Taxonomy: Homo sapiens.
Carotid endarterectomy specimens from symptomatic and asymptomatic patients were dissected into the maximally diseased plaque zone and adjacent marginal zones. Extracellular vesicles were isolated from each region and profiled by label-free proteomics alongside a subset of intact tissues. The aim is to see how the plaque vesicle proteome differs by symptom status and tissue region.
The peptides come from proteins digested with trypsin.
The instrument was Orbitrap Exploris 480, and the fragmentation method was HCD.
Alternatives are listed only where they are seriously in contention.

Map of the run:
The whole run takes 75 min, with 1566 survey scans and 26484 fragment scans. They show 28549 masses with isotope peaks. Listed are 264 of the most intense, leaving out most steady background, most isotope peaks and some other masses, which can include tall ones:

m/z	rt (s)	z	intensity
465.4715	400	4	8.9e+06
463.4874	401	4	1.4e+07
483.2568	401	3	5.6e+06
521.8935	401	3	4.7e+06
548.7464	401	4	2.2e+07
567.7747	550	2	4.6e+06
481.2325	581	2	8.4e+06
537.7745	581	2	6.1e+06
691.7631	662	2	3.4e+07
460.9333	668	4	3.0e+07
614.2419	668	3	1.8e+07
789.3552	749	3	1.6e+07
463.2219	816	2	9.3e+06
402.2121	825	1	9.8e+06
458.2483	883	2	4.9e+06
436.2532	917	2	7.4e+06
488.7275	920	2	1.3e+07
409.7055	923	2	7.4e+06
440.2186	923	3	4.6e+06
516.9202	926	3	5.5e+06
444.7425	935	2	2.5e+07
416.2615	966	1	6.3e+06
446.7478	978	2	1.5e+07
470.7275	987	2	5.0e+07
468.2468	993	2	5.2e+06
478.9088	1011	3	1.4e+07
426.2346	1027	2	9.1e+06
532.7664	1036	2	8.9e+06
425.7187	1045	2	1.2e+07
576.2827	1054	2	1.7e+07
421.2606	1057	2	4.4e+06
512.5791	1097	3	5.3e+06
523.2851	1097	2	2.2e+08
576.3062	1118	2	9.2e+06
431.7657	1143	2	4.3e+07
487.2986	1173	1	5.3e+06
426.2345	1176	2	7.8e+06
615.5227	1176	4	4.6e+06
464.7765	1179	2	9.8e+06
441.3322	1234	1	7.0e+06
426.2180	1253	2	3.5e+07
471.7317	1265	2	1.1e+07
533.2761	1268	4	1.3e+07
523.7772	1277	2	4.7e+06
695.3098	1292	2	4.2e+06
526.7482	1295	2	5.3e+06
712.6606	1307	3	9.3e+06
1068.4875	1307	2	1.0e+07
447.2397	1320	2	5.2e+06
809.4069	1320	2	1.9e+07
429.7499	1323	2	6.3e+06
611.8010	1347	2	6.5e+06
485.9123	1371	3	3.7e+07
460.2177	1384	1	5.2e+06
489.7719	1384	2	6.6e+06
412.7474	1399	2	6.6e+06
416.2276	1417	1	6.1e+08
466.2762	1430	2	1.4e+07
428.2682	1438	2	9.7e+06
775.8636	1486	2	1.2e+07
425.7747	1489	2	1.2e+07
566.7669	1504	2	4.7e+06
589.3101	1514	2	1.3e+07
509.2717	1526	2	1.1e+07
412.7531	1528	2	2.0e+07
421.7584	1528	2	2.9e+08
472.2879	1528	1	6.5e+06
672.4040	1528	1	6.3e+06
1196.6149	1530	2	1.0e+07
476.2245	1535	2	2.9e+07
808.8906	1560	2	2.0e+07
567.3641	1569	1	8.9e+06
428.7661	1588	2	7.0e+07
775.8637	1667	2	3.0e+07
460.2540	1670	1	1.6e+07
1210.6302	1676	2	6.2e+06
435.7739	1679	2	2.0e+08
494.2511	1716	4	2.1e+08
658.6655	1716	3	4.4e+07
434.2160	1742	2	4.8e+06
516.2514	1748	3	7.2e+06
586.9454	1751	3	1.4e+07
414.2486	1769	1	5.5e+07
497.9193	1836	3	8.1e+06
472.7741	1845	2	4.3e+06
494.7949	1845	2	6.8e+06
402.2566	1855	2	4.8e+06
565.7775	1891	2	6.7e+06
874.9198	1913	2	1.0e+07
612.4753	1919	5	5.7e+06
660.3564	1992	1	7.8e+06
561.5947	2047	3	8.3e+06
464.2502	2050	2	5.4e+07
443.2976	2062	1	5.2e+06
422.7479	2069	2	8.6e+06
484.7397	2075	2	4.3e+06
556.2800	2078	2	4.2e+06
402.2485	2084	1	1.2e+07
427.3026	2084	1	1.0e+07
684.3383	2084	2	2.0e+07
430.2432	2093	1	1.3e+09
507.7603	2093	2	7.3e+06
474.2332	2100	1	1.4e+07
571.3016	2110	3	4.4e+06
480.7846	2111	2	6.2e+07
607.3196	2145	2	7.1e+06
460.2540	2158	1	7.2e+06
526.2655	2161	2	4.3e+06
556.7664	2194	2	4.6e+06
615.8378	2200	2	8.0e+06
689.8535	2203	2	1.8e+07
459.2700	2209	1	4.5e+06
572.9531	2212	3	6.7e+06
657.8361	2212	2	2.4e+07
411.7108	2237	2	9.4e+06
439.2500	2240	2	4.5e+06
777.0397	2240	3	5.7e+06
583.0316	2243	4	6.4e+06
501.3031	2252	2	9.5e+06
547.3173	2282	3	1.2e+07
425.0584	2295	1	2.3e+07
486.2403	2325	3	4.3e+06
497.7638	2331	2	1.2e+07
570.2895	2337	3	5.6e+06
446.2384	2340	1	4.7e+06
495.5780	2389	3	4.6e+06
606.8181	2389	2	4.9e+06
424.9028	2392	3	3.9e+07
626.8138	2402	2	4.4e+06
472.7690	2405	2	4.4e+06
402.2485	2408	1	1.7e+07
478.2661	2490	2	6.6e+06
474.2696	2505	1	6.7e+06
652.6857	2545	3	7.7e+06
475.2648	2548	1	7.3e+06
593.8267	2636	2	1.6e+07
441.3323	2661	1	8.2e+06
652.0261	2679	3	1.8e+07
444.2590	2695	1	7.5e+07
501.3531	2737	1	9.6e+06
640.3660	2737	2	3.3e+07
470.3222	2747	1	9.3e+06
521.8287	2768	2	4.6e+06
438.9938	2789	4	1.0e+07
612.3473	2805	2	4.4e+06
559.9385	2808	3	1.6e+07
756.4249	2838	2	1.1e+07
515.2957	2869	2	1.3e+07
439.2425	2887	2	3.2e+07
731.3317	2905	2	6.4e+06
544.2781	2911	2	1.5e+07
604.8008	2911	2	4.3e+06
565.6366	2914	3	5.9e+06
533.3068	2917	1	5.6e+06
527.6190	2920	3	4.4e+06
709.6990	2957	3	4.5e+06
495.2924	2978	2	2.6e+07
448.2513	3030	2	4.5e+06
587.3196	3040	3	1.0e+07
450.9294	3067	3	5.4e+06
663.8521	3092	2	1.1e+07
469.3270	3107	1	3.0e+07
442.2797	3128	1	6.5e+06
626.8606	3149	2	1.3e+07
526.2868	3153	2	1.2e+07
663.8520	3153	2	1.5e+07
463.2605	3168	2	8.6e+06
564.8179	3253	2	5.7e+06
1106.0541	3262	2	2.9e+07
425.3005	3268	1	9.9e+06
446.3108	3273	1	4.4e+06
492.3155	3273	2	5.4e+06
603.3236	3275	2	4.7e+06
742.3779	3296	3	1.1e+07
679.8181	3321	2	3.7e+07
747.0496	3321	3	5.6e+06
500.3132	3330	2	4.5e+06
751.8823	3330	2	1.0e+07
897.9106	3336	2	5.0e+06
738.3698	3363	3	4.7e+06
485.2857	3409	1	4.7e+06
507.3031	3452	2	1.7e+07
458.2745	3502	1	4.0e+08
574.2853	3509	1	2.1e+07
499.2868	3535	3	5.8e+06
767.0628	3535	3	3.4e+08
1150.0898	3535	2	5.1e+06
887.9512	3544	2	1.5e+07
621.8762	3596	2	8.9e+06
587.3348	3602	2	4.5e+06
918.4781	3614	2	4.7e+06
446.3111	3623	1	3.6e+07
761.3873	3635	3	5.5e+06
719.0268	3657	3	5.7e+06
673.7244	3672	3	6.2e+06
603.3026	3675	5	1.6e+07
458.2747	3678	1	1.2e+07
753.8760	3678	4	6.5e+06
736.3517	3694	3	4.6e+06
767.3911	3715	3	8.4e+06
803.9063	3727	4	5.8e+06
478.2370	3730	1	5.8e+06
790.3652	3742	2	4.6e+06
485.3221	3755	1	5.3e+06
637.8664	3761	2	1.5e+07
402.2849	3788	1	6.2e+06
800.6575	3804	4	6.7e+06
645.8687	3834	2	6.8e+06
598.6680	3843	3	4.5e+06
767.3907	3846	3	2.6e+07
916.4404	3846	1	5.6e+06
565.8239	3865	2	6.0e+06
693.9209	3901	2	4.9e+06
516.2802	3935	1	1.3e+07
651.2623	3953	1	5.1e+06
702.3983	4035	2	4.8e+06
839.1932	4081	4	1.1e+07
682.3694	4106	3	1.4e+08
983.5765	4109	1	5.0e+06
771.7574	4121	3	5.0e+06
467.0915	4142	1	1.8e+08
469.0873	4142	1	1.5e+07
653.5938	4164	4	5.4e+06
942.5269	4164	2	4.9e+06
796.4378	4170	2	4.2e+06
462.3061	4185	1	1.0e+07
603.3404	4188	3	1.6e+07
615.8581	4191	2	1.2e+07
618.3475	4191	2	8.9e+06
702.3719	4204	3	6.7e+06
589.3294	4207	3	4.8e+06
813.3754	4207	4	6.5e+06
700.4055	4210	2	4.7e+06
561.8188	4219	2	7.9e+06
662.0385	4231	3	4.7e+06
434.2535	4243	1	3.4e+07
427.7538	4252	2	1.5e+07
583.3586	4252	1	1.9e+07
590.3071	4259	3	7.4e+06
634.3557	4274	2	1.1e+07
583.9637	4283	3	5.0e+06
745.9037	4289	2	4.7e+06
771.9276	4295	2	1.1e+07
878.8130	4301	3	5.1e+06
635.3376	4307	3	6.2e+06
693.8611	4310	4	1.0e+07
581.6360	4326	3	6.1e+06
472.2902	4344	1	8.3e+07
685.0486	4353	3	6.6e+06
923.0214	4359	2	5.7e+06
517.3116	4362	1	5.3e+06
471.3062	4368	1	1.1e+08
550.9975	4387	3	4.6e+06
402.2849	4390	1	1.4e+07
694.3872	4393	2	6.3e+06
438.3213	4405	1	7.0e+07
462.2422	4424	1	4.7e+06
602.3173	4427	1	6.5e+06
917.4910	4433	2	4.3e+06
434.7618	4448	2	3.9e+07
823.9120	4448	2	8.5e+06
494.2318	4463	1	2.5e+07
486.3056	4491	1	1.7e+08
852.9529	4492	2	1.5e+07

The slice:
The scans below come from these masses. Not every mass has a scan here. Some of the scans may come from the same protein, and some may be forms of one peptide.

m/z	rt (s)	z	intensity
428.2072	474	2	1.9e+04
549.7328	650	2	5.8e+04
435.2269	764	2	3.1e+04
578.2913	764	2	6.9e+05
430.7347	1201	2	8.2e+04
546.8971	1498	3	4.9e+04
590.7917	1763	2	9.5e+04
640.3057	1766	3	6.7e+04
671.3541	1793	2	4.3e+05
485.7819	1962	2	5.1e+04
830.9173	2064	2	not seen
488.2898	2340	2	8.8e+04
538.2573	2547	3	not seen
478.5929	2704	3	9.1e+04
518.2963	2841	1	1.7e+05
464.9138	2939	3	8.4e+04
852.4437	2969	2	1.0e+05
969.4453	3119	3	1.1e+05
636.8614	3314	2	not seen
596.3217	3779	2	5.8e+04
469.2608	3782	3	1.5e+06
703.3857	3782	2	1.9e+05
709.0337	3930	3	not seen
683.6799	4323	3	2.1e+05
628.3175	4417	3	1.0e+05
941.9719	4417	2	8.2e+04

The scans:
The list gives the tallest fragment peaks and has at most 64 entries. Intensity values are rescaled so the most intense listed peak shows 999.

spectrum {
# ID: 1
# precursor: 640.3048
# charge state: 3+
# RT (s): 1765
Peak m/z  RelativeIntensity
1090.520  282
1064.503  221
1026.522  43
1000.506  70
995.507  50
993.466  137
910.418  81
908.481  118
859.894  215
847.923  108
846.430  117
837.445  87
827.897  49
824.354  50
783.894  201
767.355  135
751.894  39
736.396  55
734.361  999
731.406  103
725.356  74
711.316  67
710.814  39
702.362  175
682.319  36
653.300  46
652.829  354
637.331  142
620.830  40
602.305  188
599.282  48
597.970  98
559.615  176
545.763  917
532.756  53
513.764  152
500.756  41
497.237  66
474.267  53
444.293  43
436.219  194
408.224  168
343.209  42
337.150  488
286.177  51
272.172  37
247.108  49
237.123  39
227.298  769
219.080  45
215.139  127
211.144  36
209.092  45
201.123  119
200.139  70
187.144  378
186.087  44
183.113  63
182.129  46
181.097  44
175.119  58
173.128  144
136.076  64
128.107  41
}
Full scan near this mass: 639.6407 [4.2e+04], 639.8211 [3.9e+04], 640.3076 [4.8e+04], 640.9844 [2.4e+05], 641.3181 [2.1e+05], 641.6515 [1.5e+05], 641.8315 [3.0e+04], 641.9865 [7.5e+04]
Fragment matches:
- y1, 175.119
- y2, 272.172
- y3, 343.209
- y11²⁺, 653.300
- y12²⁺, 710.814
- y13²⁺, 767.355
- y15²⁺, 859.894
- y16²⁺, 910.418
- b2, 201.123
- y15-CH4SO²⁺, 827.897
- b2-H2O, 183.113
- a2, 173.128
- y12²⁺+i, 711.316
Hits:
  VTGQLDTSTLEM[Oxidation]M[Oxidation]HAPR (strong)
Source protein: Macrophage metalloelastase (MMP12, P39900)

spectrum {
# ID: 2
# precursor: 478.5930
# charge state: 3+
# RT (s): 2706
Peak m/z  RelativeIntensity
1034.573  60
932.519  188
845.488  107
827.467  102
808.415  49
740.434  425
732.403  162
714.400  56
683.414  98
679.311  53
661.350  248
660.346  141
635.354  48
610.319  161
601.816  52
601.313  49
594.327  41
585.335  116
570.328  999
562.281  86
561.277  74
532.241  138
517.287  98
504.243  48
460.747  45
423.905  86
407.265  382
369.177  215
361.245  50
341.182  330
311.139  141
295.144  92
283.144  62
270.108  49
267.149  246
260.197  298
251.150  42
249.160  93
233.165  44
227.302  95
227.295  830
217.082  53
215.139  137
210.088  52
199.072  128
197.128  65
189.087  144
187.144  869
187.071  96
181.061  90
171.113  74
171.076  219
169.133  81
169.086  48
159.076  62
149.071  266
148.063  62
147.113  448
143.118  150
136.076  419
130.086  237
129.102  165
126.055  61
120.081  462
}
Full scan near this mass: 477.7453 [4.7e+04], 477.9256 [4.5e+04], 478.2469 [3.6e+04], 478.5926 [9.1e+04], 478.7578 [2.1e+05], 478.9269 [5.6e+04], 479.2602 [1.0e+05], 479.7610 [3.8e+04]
Fragment matches:
- y1, 147.113
- y3, 361.245
- y5, 585.335
- y6, 732.403
- y7, 845.488
- y8, 932.519
- y9²⁺, 517.287
- y11²⁺, 610.319
- b2, 215.139
- y1-H2O, 129.102
- y1-NH3, 130.086
- y6-H2O, 714.400
- y11-H2O²⁺, 601.313
- b2-H2O, 197.128
- a2, 187.144
- immonium F, 120.081
- y11-H2O²⁺+i, 601.816
Hits:
  TLGETSLFSHLTK (very strong)
Source protein: Toll-like receptor 2 (TLR2, O60603)

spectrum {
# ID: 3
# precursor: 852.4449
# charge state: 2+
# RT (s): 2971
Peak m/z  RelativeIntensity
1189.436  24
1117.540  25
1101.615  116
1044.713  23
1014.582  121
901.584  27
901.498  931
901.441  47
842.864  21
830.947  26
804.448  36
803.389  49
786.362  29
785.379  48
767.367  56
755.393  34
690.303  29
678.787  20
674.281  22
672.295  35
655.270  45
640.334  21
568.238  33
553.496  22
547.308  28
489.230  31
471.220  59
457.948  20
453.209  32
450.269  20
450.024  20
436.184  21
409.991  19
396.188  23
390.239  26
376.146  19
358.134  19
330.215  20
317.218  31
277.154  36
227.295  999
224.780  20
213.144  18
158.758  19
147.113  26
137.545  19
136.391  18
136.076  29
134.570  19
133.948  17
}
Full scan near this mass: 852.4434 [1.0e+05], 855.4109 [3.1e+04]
Fragment matches:
- y1, 147.113
- y3, 317.218
- y5, 547.308
- y8, 804.448
- y9, 901.498
- y10, 1014.582
- y11, 1101.615
- b5, 376.146
- b6, 489.230
- b8, 690.303
- b9, 803.389
- b5-H2O, 358.134
- b6-H2O, 471.220
- b8-H2O, 672.295
- b9-H2O, 785.379
- b9-NH3, 786.362
Hits:
  GSSGSLNSIPSGLTEAVK (very strong)
Source protein: Toll-like receptor 2 (TLR2, O60603)

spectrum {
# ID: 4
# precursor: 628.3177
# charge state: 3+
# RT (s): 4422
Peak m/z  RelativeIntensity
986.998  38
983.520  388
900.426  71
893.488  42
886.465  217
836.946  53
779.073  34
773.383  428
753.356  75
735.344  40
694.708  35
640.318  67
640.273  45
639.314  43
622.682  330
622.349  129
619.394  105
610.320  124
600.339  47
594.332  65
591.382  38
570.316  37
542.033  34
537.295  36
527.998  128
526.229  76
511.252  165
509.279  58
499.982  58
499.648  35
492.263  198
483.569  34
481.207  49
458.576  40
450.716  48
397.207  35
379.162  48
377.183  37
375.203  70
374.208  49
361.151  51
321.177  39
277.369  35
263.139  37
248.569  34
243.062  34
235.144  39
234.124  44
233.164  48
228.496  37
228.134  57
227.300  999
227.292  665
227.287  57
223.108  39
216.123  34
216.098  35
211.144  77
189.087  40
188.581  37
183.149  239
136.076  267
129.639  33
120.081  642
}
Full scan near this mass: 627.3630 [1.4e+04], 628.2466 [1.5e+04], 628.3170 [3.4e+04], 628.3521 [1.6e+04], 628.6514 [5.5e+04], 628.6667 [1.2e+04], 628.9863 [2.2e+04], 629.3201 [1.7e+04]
Fragment matches:
- y3, 321.177
- y4, 511.252
- y5, 610.320
- y6, 773.383
- y7, 886.465
- y8, 983.520
- y8²⁺, 492.263
- b3, 379.162
- b4, 526.229
- b5, 639.314
- b6, 753.356
- b7, 900.426
- b3-H2O, 361.151
- b6-H2O, 735.344
- a2, 223.108
- internal PI-CO, 183.149
- internal PI, 211.144
- internal SQ, 216.098
- internal IN, 228.134
- internal YV-CO, 235.144
- internal YV, 263.139
- internal PIY, 374.208
- internal FIN, 375.203
- internal VW[Trp->Kynurenin]S, 377.183
- immonium F, 120.081
- immonium Y, 136.076
Hits:
  YSQFINFPIYVW[Trp->Kynurenin]SSK (strong)
Source protein: Endoplasmin (HSP90B1, P14625)

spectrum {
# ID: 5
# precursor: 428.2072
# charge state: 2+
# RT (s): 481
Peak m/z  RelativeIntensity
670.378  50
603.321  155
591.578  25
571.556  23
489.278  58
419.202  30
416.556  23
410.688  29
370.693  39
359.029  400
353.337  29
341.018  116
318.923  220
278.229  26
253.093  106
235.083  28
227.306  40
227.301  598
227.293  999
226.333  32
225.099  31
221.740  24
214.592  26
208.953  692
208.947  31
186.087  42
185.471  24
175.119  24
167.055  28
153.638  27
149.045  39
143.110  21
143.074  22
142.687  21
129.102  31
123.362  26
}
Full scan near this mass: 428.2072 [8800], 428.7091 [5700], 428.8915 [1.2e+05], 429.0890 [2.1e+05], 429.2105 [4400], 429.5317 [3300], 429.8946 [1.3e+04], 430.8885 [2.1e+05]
Fragment matches:
- y1, 175.119
- y4, 489.278
- y5, 603.321
- y6²⁺, 370.693
- b2, 253.093
- b2-H2O, 235.083
- a2, 225.099
- p-H2O²⁺, 419.202
Hits:
  DHNSNIR (moderate)
Source protein: Complement factor H (CFH, P08603), if the peptide is right

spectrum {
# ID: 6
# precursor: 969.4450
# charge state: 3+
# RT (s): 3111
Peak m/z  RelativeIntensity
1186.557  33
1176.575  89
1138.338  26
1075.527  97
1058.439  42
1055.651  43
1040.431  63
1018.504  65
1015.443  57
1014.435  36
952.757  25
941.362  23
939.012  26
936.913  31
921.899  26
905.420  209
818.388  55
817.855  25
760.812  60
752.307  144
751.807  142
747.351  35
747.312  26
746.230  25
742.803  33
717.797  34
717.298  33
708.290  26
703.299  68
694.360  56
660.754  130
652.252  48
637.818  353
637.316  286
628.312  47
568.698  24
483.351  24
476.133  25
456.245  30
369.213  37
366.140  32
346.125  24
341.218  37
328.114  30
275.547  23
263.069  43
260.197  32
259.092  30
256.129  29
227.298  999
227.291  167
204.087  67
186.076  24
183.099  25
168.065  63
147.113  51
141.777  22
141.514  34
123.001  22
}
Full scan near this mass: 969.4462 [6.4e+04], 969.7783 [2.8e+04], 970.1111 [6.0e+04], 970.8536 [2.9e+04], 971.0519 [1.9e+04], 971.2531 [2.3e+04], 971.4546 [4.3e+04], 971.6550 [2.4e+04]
Fragment matches:
- y1, 147.113
- y2, 260.197
- y6, 747.351
- y7, 818.388
- y8, 905.420
- y9, 1018.504
- y10, 1075.527
- y11, 1176.575
- y12²⁺, 637.316
- b2, 259.092
- b3, 346.125
- b11, 1058.439
- b13²⁺, 660.754
- b14²⁺, 717.298
- b15²⁺, 760.812
- y12-H2O²⁺, 628.312
- b3-H2O, 328.114
- b10-H2O, 941.362
- b11-H2O, 1040.431
- b14-H2O²⁺, 708.290
- b15-H2O²⁺, 751.807
- internal PTG, 256.129
- internal LPTG, 369.213
- internal PTGIS, 456.245
- y12²⁺+i, 637.818
- b14²⁺+i, 717.797
- b15-H2O²⁺+i, 752.307
Hits:
  EESSSGSSHAVM[Oxidation]DISLPTGISANEEDLK (very strong)
Source protein: Complement C5 (C5, P01031)

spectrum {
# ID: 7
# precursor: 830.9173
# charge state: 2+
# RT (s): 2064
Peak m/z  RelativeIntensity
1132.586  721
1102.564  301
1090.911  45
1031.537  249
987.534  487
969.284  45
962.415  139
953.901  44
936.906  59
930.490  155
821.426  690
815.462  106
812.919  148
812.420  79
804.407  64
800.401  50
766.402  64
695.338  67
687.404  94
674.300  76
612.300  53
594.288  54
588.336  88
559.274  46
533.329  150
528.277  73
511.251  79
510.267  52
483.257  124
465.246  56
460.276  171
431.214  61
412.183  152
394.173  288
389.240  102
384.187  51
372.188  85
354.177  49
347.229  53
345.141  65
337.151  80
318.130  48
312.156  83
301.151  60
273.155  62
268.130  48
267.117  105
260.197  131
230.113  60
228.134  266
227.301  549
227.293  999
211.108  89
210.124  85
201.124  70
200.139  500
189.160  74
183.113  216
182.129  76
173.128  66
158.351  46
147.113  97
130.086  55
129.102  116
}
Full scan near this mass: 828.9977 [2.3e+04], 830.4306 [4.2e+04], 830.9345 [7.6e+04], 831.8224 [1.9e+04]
Fragment matches:
- y1, 147.113
- y3, 347.229
- y5, 533.329
- y9, 987.534
- y10, 1102.564
- b2, 201.124
- b4, 431.214
- b5, 559.274
- b6, 674.300
- y1-H2O, 129.102
- y1-NH3, 130.086
- b2-H2O, 183.113
- b3-H2O, 312.156
- a2, 173.128
Hits:
  LSETQDPEEVSVTVK (very strong)
Source protein: Clathrin heavy chain 1 (CLTC, Q00610)

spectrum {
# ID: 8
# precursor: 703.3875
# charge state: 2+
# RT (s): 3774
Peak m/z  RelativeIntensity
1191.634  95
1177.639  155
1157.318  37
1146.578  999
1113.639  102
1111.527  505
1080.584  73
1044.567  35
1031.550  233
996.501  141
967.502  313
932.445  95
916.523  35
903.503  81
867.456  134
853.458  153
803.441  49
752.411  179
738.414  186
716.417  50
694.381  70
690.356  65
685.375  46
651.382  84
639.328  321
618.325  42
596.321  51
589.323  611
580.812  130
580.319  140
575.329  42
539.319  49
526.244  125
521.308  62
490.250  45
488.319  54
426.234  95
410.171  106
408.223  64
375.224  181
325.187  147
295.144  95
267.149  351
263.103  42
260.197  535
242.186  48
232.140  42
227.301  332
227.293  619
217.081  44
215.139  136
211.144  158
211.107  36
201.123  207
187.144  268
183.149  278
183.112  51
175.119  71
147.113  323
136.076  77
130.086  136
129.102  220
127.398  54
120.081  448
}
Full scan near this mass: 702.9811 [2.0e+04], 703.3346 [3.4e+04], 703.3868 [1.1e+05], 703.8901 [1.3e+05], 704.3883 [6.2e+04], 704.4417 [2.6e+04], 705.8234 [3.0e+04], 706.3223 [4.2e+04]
Fragment matches:
- y1, 147.113
- y2, 260.197
- y3, 375.224
- y4, 490.250
- y6, 716.417
- y9, 1044.567
- y10, 1191.634
- y10²⁺, 596.321
- b2, 215.139
- b5, 575.329
- b6, 690.356
- b7, 803.441
- b8, 916.523
- b9, 1031.550
- b10, 1146.578
- y1-H2O, 129.102
- y1-NH3, 130.086
- y2-H2O, 242.186
- a2, 187.144
- p-H2O²⁺, 694.381
- immonium F, 120.081
Hits:
  TLFGRDLLDDLK (very strong)
Source protein: Annexin A5 (ANXA5, P08758)
Likely interfering peptide: FFDEESYSLLR (2+), giving y1 175.119, b2 295.144, b3 410.171, y4 488.319, y5 651.382, y6 738.414, y7 867.456, y8 996.501, y9 1111.527

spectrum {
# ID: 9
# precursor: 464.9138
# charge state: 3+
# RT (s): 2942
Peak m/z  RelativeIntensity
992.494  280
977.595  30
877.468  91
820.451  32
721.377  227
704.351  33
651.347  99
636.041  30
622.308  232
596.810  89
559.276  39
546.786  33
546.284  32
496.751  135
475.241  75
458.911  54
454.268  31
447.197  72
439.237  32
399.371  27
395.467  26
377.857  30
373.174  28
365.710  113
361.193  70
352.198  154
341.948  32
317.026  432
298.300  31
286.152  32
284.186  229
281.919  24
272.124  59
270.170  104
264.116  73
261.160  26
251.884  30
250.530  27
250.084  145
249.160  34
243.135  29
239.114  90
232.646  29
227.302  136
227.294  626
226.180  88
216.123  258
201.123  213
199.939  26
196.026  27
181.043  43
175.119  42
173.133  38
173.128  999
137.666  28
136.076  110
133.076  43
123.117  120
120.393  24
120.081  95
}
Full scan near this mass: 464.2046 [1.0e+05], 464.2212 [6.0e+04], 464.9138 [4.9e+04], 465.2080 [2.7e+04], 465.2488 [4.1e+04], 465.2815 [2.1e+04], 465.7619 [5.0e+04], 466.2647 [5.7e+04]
Fragment matches:
- y1, 175.119
- y3, 475.241
- y4, 622.308
- y5, 721.377
- y5²⁺, 361.193
- y6, 820.451
- y7, 877.468
- y7²⁺, 439.237
- y8, 992.494
- y8²⁺, 496.751
- y9²⁺, 546.284
- y10²⁺, 596.810
- b2, 201.123
- y5-NH3, 704.351
- a2, 173.128
- p-H2O³⁺, 458.911
- internal VDG, 272.124
- internal TVDG, 373.174
- immonium F, 120.081
- immonium Y, 136.076
- y9²⁺+i, 546.786
Hits:
  SLTVDGVVFHYR (very strong)
Source protein: Versican core protein (VCAN, P13611)

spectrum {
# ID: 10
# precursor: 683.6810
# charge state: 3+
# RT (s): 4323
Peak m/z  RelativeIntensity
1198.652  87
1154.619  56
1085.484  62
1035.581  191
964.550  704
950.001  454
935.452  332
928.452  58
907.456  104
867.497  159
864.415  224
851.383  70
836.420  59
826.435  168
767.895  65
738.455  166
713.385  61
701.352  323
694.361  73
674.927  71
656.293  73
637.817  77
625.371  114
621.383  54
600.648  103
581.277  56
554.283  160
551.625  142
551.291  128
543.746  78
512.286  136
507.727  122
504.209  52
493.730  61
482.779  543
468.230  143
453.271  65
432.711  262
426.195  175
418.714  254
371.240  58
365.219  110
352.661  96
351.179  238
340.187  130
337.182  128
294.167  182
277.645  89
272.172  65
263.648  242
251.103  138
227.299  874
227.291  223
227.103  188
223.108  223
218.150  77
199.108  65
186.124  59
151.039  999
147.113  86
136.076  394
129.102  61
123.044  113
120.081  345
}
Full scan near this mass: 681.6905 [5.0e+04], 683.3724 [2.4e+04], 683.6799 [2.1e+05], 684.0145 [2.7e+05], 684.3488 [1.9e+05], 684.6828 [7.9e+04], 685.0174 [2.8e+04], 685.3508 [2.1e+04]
Fragment matches:
- y2, 272.172
- y3, 371.240
- y3²⁺, 186.124
- y5, 621.383
- y8, 1035.581
- y11²⁺, 713.385
- y13²⁺, 826.435
- y13³⁺, 551.291
- b2, 251.103
- a2, 223.108
- immonium F, 120.081
- immonium Y, 136.076
- y13³⁺+i, 551.625
Hits:
  SYFPESW[Trp->Kynurenin]LWEVHLVPR (very weak)
Source protein: Complement C5 (C5, P01031), if the peptide is right

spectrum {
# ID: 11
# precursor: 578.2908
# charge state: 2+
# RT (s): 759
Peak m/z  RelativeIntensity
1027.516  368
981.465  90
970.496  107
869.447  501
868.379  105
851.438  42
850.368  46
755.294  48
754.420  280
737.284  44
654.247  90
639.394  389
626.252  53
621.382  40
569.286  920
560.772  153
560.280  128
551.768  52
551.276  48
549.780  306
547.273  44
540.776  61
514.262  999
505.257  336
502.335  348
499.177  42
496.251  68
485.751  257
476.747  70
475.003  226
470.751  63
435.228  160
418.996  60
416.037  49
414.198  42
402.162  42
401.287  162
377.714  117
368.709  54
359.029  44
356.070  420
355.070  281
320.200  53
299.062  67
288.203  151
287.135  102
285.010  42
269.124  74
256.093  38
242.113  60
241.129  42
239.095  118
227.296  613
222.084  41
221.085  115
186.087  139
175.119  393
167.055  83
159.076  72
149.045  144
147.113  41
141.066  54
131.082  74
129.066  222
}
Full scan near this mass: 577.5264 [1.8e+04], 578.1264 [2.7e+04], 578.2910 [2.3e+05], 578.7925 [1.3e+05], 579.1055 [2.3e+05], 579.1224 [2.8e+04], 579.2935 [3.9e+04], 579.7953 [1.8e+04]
Fragment matches:
- y1, 175.119
- y2, 288.203
- y3, 401.287
- y4, 502.335
- y5, 639.394
- y5²⁺, 320.200
- y6, 754.420
- y6²⁺, 377.714
- y7, 869.447
- y7²⁺, 435.228
- y8, 970.496
- y8²⁺, 485.751
- y9, 1027.516
- y9²⁺, 514.262
- y10²⁺, 549.780
- b2, 129.066
- b3, 186.087
- b4, 287.135
- b5, 402.162
- b7, 654.247
- b8, 755.294
- b9, 868.379
- b10, 981.465
- y5-H2O, 621.382
- y6-H2O²⁺, 368.709
- y7-H2O, 851.438
- y8-H2O²⁺, 476.747
- y9-H2O²⁺, 505.257
- y10-H2O²⁺, 540.776
- b4-H2O, 269.124
- b6-H2O, 499.177
- b8-H2O, 737.284
- b9-H2O, 850.368
- a7, 626.252
- p-H2O²⁺, 569.286
- internal GT-CO, 131.082
- internal GT-H2O, 141.066
- internal GT, 159.076
Hits:
  GAGTDDHTLIR (very strong)
Source protein: Annexin A5 (ANXA5, P08758)

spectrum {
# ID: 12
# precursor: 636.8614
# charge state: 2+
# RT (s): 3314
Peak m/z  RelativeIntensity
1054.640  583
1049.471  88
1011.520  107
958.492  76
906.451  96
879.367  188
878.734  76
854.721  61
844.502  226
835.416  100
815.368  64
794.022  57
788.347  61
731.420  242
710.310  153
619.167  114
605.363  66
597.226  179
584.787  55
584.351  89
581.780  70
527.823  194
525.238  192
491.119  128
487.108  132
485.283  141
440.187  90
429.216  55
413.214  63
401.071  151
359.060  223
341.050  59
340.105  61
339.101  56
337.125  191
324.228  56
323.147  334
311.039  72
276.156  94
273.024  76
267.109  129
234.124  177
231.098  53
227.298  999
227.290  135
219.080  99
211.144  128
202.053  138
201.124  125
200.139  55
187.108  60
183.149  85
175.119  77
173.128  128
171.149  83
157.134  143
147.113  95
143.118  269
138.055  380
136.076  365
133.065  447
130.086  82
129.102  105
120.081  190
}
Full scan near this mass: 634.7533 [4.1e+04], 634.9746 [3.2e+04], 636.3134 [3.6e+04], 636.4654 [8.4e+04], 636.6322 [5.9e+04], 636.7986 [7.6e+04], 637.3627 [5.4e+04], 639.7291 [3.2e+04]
Fragment matches:
- y1, 175.119
- y5, 485.283
- y6, 584.351
- y7, 731.420
- y8, 844.502
- y10, 1054.640
- y10²⁺, 527.823
- b2, 219.080
- b4, 429.216
- immonium F, 120.081
Hits:
  AM[Oxidation]PLIFVGGVPR (very strong)
Source protein: Protein-tyrosine sulfotransferase 2 (TPST2, O60704)

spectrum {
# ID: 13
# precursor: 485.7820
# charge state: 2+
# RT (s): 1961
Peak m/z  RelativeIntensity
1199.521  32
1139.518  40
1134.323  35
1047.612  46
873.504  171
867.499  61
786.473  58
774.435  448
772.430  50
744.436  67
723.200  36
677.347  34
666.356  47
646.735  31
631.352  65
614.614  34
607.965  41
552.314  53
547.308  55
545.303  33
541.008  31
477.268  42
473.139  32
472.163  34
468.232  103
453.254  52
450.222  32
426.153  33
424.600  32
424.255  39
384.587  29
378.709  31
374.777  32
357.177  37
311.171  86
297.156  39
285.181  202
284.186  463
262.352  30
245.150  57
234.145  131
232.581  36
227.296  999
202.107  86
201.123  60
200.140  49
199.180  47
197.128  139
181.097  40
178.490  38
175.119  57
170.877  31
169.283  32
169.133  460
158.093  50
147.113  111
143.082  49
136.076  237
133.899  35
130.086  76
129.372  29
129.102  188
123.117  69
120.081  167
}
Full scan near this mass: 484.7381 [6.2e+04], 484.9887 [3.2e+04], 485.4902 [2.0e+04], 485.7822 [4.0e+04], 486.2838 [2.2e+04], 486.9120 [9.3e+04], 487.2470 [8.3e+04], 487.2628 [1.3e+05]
Fragment matches:
- y1, 147.113
- y2, 234.145
- y5, 547.308
- y7, 774.435
- y8, 873.504
- b2, 197.128
- b3, 311.171
- b4, 424.255
- y1-H2O, 129.102
- y1-NH3, 130.086
- y4-NH3²⁺, 201.123
- a2, 169.133
- p-NH3²⁺, 477.268
- internal NLE, 357.177
Hits:
  PVNLEALSK (very strong)
Source protein: Protein-tyrosine sulfotransferase 2 (TPST2, O60704)

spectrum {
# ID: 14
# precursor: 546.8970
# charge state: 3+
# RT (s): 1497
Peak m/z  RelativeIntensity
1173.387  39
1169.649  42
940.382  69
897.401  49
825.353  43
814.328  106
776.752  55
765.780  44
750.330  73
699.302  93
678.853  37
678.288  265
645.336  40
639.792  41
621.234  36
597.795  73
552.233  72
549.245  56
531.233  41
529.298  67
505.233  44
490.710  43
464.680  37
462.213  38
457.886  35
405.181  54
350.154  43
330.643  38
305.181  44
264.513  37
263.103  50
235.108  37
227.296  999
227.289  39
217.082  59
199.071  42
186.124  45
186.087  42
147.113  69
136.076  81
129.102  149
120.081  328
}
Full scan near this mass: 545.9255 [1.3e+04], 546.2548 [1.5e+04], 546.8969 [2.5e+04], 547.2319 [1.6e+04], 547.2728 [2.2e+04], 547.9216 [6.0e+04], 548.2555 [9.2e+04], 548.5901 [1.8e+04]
Fragment matches:
- y1, 147.113
- y4, 552.233
- y5, 699.302
- y5²⁺, 350.154
- y6, 814.328
- b4, 462.213
- b5, 549.245
- b6, 678.288
- b7, 825.353
- b8, 940.382
- y1-H2O, 129.102
- y3-H2O, 405.181
- y6-CH4SO, 750.330
- y7-CH4SO, 897.401
- b5-H2O, 531.233
- b6-H2O²⁺, 330.643
- immonium F, 120.081
Hits:
  RM[Oxidation]TGSEFDFEEM[Oxidation]K (very strong)
Source protein: Rab GDP dissociation inhibitor beta (GDI2, P50395)

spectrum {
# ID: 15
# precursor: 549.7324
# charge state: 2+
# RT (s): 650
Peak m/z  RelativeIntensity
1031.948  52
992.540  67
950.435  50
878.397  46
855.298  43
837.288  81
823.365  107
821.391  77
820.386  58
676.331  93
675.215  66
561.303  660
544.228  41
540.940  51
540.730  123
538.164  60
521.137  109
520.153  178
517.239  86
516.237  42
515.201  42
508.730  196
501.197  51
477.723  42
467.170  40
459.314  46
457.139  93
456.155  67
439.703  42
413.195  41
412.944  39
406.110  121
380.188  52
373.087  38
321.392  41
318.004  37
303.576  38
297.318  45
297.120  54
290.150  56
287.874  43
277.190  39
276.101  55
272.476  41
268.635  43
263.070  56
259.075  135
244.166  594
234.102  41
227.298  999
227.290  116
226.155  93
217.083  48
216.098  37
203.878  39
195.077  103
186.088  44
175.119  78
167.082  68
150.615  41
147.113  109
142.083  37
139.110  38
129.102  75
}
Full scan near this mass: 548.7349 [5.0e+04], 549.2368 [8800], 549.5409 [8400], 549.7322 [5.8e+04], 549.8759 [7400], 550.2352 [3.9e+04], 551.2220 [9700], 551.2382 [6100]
Fragment matches:
- y1, 147.113
- y2, 244.166
- y5, 561.303
- y6, 676.331
- y7, 823.365
- b2, 276.101
- b4, 538.164
- b7, 855.298
- y1-H2O, 129.102
- y2-H2O, 226.155
- b2-NH3, 259.075
- b3-NH3, 406.110
- b4-H2O, 520.153
- b4-NH3, 521.137
- b6-NH3, 675.215
- b7-H2O, 837.288
- p-H2O²⁺, 540.730
- internal M[Oxidation]D, 263.070
Hits:
  QM[Oxidation]M[Oxidation]DPGYPK (very strong)
Source protein: Macrophage metalloelastase (MMP12, P39900)

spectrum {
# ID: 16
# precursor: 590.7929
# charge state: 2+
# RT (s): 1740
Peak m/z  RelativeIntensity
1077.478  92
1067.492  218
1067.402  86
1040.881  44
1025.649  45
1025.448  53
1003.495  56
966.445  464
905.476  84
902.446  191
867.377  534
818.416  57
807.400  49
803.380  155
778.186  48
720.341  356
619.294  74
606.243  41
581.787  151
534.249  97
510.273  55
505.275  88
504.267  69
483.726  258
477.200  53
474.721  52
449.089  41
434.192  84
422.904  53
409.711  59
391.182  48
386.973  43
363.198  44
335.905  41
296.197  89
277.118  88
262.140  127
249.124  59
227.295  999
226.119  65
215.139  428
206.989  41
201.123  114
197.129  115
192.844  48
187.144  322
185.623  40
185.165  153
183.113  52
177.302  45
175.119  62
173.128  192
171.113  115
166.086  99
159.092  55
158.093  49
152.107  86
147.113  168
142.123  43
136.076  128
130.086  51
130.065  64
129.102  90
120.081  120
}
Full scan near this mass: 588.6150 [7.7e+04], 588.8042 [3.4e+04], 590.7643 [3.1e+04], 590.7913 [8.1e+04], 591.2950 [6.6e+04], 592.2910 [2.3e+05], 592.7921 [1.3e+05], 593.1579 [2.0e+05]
Fragment matches:
- y1, 147.113
- y2, 262.140
- y3, 391.182
- y4, 504.267
- y5, 619.294
- y6, 720.341
- y7, 867.377
- y7²⁺, 434.192
- y8, 966.445
- y8²⁺, 483.726
- y9, 1067.492
- y9²⁺, 534.249
- b2, 215.139
- y1-H2O, 129.102
- y1-NH3, 130.086
- y7-CH4SO, 803.380
- y8-CH4SO, 902.446
- y8-H2O²⁺, 474.721
- y9-CH4SO, 1003.495
- b2-H2O, 197.129
- b3-H2O, 296.197
- a2, 187.144
- p-H2O²⁺, 581.787
- internal TV-CO, 173.128
- internal TV-H2O, 183.113
- internal TV, 201.123
- internal M[Oxidation]TDL, 477.200
Hits:
  LTVM[Oxidation]TDLEDK (very strong)
Source protein: Vesicular integral-membrane protein VIP36 (LMAN2, Q12907)

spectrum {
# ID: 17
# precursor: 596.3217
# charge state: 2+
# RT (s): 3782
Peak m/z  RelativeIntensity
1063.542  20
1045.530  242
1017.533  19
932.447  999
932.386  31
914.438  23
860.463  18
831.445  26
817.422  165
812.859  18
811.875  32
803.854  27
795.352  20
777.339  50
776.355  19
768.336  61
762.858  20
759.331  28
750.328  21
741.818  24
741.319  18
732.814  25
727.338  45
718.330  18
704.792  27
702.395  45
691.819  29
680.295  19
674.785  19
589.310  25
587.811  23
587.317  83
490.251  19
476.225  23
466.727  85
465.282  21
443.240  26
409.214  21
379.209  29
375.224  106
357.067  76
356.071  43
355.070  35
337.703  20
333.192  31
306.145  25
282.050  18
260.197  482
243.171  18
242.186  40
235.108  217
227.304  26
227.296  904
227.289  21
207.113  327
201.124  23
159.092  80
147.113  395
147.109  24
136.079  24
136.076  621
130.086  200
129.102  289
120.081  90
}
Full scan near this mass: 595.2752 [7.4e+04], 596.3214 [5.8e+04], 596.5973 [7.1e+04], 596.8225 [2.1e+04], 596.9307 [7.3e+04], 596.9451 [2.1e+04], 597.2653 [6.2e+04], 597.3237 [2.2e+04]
Against scan 8, the neutral mass is about 214.13 Da lighter. Recurring here: scan 8's y1, y2, y3 and y4. Moved by the same mass: that scan's b6 to 476.225 (b4 here), b7 to 589.310 (b5 here), b8 to 702.395 (b6 here), b9 to 817.422 (b7 here), b10 to 932.447 (b8 here).
Fragment matches:
- y1, 147.113
- y2, 260.197
- y3, 375.224
- y4, 490.251
- y7, 831.445
- b4, 476.225
- b5, 589.310
- b6, 702.395
- b7, 817.422
- b7²⁺, 409.214
- b8, 932.447
- b8²⁺, 466.727
- b9, 1045.530
- y1-H2O, 129.102
- y1-NH3, 130.086
- y2-H2O, 242.186
- y2-NH3, 243.171
- b8-H2O, 914.438
- a9, 1017.533
- p-H2O²⁺, 587.317
- p-NH3²⁺, 587.811
- immonium F, 120.081
Hits:
  FGRDLLDDLK (very strong)
Source protein: Annexin A5 (ANXA5, P08758)

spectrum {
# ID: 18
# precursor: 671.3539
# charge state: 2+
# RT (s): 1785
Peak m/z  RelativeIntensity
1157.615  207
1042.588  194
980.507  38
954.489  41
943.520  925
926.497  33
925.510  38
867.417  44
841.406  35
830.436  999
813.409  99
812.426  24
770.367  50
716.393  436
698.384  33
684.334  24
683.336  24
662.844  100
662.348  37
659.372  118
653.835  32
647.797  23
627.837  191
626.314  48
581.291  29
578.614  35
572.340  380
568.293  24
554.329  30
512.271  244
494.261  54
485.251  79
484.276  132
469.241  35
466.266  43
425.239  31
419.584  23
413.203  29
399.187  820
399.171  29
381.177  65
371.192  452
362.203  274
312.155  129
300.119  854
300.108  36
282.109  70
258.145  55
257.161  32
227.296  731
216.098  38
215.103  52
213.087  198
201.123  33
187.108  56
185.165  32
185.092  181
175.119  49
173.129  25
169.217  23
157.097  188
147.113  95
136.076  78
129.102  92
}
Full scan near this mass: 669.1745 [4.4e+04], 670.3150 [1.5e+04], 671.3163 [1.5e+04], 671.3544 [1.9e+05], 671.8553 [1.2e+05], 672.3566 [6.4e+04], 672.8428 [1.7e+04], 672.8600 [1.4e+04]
Fragment matches:
- y1, 147.113
- y3, 362.203
- y5, 572.340
- y6, 659.372
- y7, 716.393
- y8, 830.436
- y9, 943.520
- y10, 1042.588
- y11, 1157.615
- y12²⁺, 627.837
- b2, 185.092
- b3, 300.119
- b4, 399.187
- b5, 512.271
- b6, 626.314
- b7, 683.336
- b8, 770.367
- b9, 867.417
- b10, 980.507
- y1-H2O, 129.102
- y2-H2O, 257.161
- y2-NH3, 258.145
- y5-H2O, 554.329
- y7-H2O, 698.384
- y8-H2O, 812.426
- y8-NH3, 813.409
- y9-H2O, 925.510
- y9-NH3, 926.497
- b3-H2O, 282.109
- b4-H2O, 381.177
- b5-H2O, 494.261
- a2, 157.097
- a4, 371.192
- a5, 484.276
- p-H2O²⁺, 662.348
- p-NH3²⁺, 662.844
- internal IS-CO, 173.129
- internal DV-CO, 187.108
- internal IS, 201.123
- internal PD, 213.087
- internal DV, 215.103
- internal SQ, 216.098
- internal PDV, 312.155
- internal PDVI, 425.239
Hits:
  SPDVINGSPISQK (very strong)
Source protein: Complement factor H (CFH, P08603)

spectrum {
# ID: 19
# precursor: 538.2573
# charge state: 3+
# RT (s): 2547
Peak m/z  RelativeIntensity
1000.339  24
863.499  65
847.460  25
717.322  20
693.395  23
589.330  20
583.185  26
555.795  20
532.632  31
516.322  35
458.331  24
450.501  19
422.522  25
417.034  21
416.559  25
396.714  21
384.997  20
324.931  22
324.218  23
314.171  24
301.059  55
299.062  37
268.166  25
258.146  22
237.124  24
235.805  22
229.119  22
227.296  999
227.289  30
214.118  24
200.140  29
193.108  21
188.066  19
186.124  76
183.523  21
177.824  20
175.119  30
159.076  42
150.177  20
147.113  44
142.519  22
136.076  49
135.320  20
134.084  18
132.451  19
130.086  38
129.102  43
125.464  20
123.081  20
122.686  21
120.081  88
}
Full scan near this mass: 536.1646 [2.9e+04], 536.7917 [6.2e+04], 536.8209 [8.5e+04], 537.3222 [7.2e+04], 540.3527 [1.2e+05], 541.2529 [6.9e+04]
Fragment matches: no ion series assigned
Hits: unidentified

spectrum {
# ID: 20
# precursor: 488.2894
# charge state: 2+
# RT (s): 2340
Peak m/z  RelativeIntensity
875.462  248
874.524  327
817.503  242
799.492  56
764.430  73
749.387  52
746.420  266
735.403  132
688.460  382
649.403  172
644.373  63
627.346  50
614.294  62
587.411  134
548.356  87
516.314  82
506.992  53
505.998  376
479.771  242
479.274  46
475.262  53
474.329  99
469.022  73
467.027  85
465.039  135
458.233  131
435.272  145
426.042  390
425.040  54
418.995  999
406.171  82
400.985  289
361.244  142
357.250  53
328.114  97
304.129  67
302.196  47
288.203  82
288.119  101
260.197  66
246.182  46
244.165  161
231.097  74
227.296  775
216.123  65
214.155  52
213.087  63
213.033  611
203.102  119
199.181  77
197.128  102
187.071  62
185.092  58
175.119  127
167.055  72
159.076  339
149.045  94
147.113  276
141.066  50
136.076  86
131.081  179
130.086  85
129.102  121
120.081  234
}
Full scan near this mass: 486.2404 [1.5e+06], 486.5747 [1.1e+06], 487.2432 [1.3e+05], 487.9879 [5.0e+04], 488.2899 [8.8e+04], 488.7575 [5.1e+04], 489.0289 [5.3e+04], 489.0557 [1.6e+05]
Fragment matches:
- y1, 147.113
- y2, 260.197
- y3, 361.244
- y4, 474.329
- y5, 587.411
- y6, 688.460
- y7, 817.503
- y8, 874.524
- b2, 159.076
- b3, 288.119
- y1-H2O, 129.102
- y1-NH3, 130.086
- y7-H2O, 799.492
- b2-H2O, 141.066
- a2, 131.081
- p-NH3²⁺, 479.771
Hits:
  TGETLLTLK (very strong)
Source protein: Toll-like receptor 2 (TLR2, O60603)

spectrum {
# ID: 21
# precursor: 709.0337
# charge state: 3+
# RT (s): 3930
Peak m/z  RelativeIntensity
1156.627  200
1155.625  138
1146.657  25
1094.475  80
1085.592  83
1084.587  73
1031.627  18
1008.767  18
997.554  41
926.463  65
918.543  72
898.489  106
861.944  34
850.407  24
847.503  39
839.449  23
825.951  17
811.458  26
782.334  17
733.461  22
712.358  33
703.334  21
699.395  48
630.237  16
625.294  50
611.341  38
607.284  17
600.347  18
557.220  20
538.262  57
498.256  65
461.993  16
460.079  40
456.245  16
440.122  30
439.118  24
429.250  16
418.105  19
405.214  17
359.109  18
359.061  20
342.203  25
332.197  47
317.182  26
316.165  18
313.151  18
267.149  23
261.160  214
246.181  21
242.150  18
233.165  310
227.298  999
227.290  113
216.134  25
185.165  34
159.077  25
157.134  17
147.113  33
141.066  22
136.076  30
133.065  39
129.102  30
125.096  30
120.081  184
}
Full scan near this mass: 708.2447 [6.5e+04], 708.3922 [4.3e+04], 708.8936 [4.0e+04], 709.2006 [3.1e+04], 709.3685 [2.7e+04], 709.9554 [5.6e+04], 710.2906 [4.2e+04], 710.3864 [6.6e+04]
Fragment matches:
- y1, 147.113
- y2, 246.181
- y6, 733.461
- y7, 847.503
- y8, 918.543
- y9, 1031.627
- y10, 1146.657
- b3, 313.151
- b6, 538.262
- b7, 625.294
- b9, 850.407
- b11, 1094.475
- y1-H2O, 129.102
- b7-H2O, 607.284
- immonium F, 120.081
Hits:
  SPQPGASPQEDIANFQVLVK (very strong)
Source protein: Solute carrier family 15 member 3 (SLC15A3, Q8IY34)

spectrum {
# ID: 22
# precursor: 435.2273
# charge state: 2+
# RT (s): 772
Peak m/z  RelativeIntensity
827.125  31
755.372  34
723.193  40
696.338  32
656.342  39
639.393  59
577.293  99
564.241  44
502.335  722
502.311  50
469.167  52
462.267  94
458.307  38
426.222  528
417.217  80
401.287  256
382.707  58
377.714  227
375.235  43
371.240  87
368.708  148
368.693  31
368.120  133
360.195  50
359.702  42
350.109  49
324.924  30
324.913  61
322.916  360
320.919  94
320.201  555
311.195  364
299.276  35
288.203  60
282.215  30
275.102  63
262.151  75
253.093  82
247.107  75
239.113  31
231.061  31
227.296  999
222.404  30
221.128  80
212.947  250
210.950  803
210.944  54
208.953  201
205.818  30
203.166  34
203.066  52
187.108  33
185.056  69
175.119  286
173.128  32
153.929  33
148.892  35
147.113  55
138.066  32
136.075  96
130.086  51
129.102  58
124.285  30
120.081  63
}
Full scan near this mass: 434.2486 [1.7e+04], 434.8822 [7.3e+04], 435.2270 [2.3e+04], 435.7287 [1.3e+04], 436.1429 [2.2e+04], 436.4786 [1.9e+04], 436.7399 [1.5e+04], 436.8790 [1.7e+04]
Compared with scan 11, this peptide measures about 286.13 Da lighter. The two peak together, so the shorter may have broken off the longer in the ion source. Recurring here: scan 11's y1, y2, y3, y4, y5, y5²⁺ and y6²⁺. Shifted by that mass: that scan's b7 to 368.120 (b3 here), b8 to 469.167 (b4 here).
Fragment matches:
- y1, 175.119
- y2, 288.203
- y3, 401.287
- y4, 502.335
- y5, 639.393
- y5²⁺, 320.201
- y6²⁺, 377.714
- b2, 231.061
- b3, 368.120
- b4, 469.167
- y5-H2O²⁺, 311.195
- y6-H2O²⁺, 368.708
- b3-H2O, 350.109
- b5-H2O, 564.241
- a2, 203.066
- p-H2O²⁺, 426.222
- internal HT, 239.113
- internal DH, 253.093
Hits:
  DDHTLIR (very strong)
Source protein: Annexin A5 (ANXA5, P08758)

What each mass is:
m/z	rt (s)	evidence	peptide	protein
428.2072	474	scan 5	DHNSNIR (uncertain)	CFH, if the peptide is right
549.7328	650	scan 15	QM[Oxidation]M[Oxidation]DPGYPK	MMP12
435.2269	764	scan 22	DDHTLIR	ANXA5
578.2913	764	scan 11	GAGTDDHTLIR	ANXA5
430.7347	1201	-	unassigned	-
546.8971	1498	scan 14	RM[Oxidation]TGSEFDFEEM[Oxidation]K	GDI2
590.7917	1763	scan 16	LTVM[Oxidation]TDLEDK	LMAN2
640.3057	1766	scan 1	VTGQLDTSTLEM[Oxidation]M[Oxidation]HAPR	MMP12
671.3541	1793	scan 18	SPDVINGSPISQK	CFH
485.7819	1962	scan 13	PVNLEALSK	TPST2
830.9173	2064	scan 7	LSETQDPEEVSVTVK	CLTC
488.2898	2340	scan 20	TGETLLTLK	TLR2
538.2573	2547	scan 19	unassigned	-
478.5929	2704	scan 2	TLGETSLFSHLTK	TLR2
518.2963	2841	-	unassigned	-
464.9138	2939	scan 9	SLTVDGVVFHYR	VCAN
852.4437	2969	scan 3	GSSGSLNSIPSGLTEAVK	TLR2
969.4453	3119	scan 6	EESSSGSSHAVM[Oxidation]DISLPTGISANEEDLK	C5
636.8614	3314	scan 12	AM[Oxidation]PLIFVGGVPR	TPST2
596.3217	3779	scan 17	FGRDLLDDLK	ANXA5
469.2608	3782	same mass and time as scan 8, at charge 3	TLFGRDLLDDLK	ANXA5
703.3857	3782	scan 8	TLFGRDLLDDLK	ANXA5
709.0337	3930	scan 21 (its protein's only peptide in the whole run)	SPQPGASPQEDIANFQVLVK	SLC15A3 (rests on one peptide)
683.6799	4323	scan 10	SYFPESW[Trp->Kynurenin]LWEVHLVPR (only a guess)	C5, if the peptide is right
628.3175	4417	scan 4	YSQFINFPIYVW[Trp->Kynurenin]SSK	HSP90B1
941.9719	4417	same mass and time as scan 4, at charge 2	YSQFINFPIYVW[Trp->Kynurenin]SSK	HSP90B1

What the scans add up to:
- Scans 1 and 15: 2 peptides of Macrophage metalloelastase (MMP12, P39900). These scans cover residues 75-91 and 408-416 of its 470 residues.
- Scans 2, 3 and 20: 3 peptides of Toll-like receptor 2 (TLR2, O60603). These scans cover residues 38-55, 138-150 and 405-413 of its 784 residues.
- Scans 8, 11, 17 and 22: 4 peptides of Annexin A5 (ANXA5, P08758). These scans cover residues 59-70 and 261-271 of its 320 residues.
- Scans 12 and 13: 2 peptides of Protein-tyrosine sulfotransferase 2 (TPST2, O60704). These scans cover residues 67-78 and 292-300 of its 377 residues.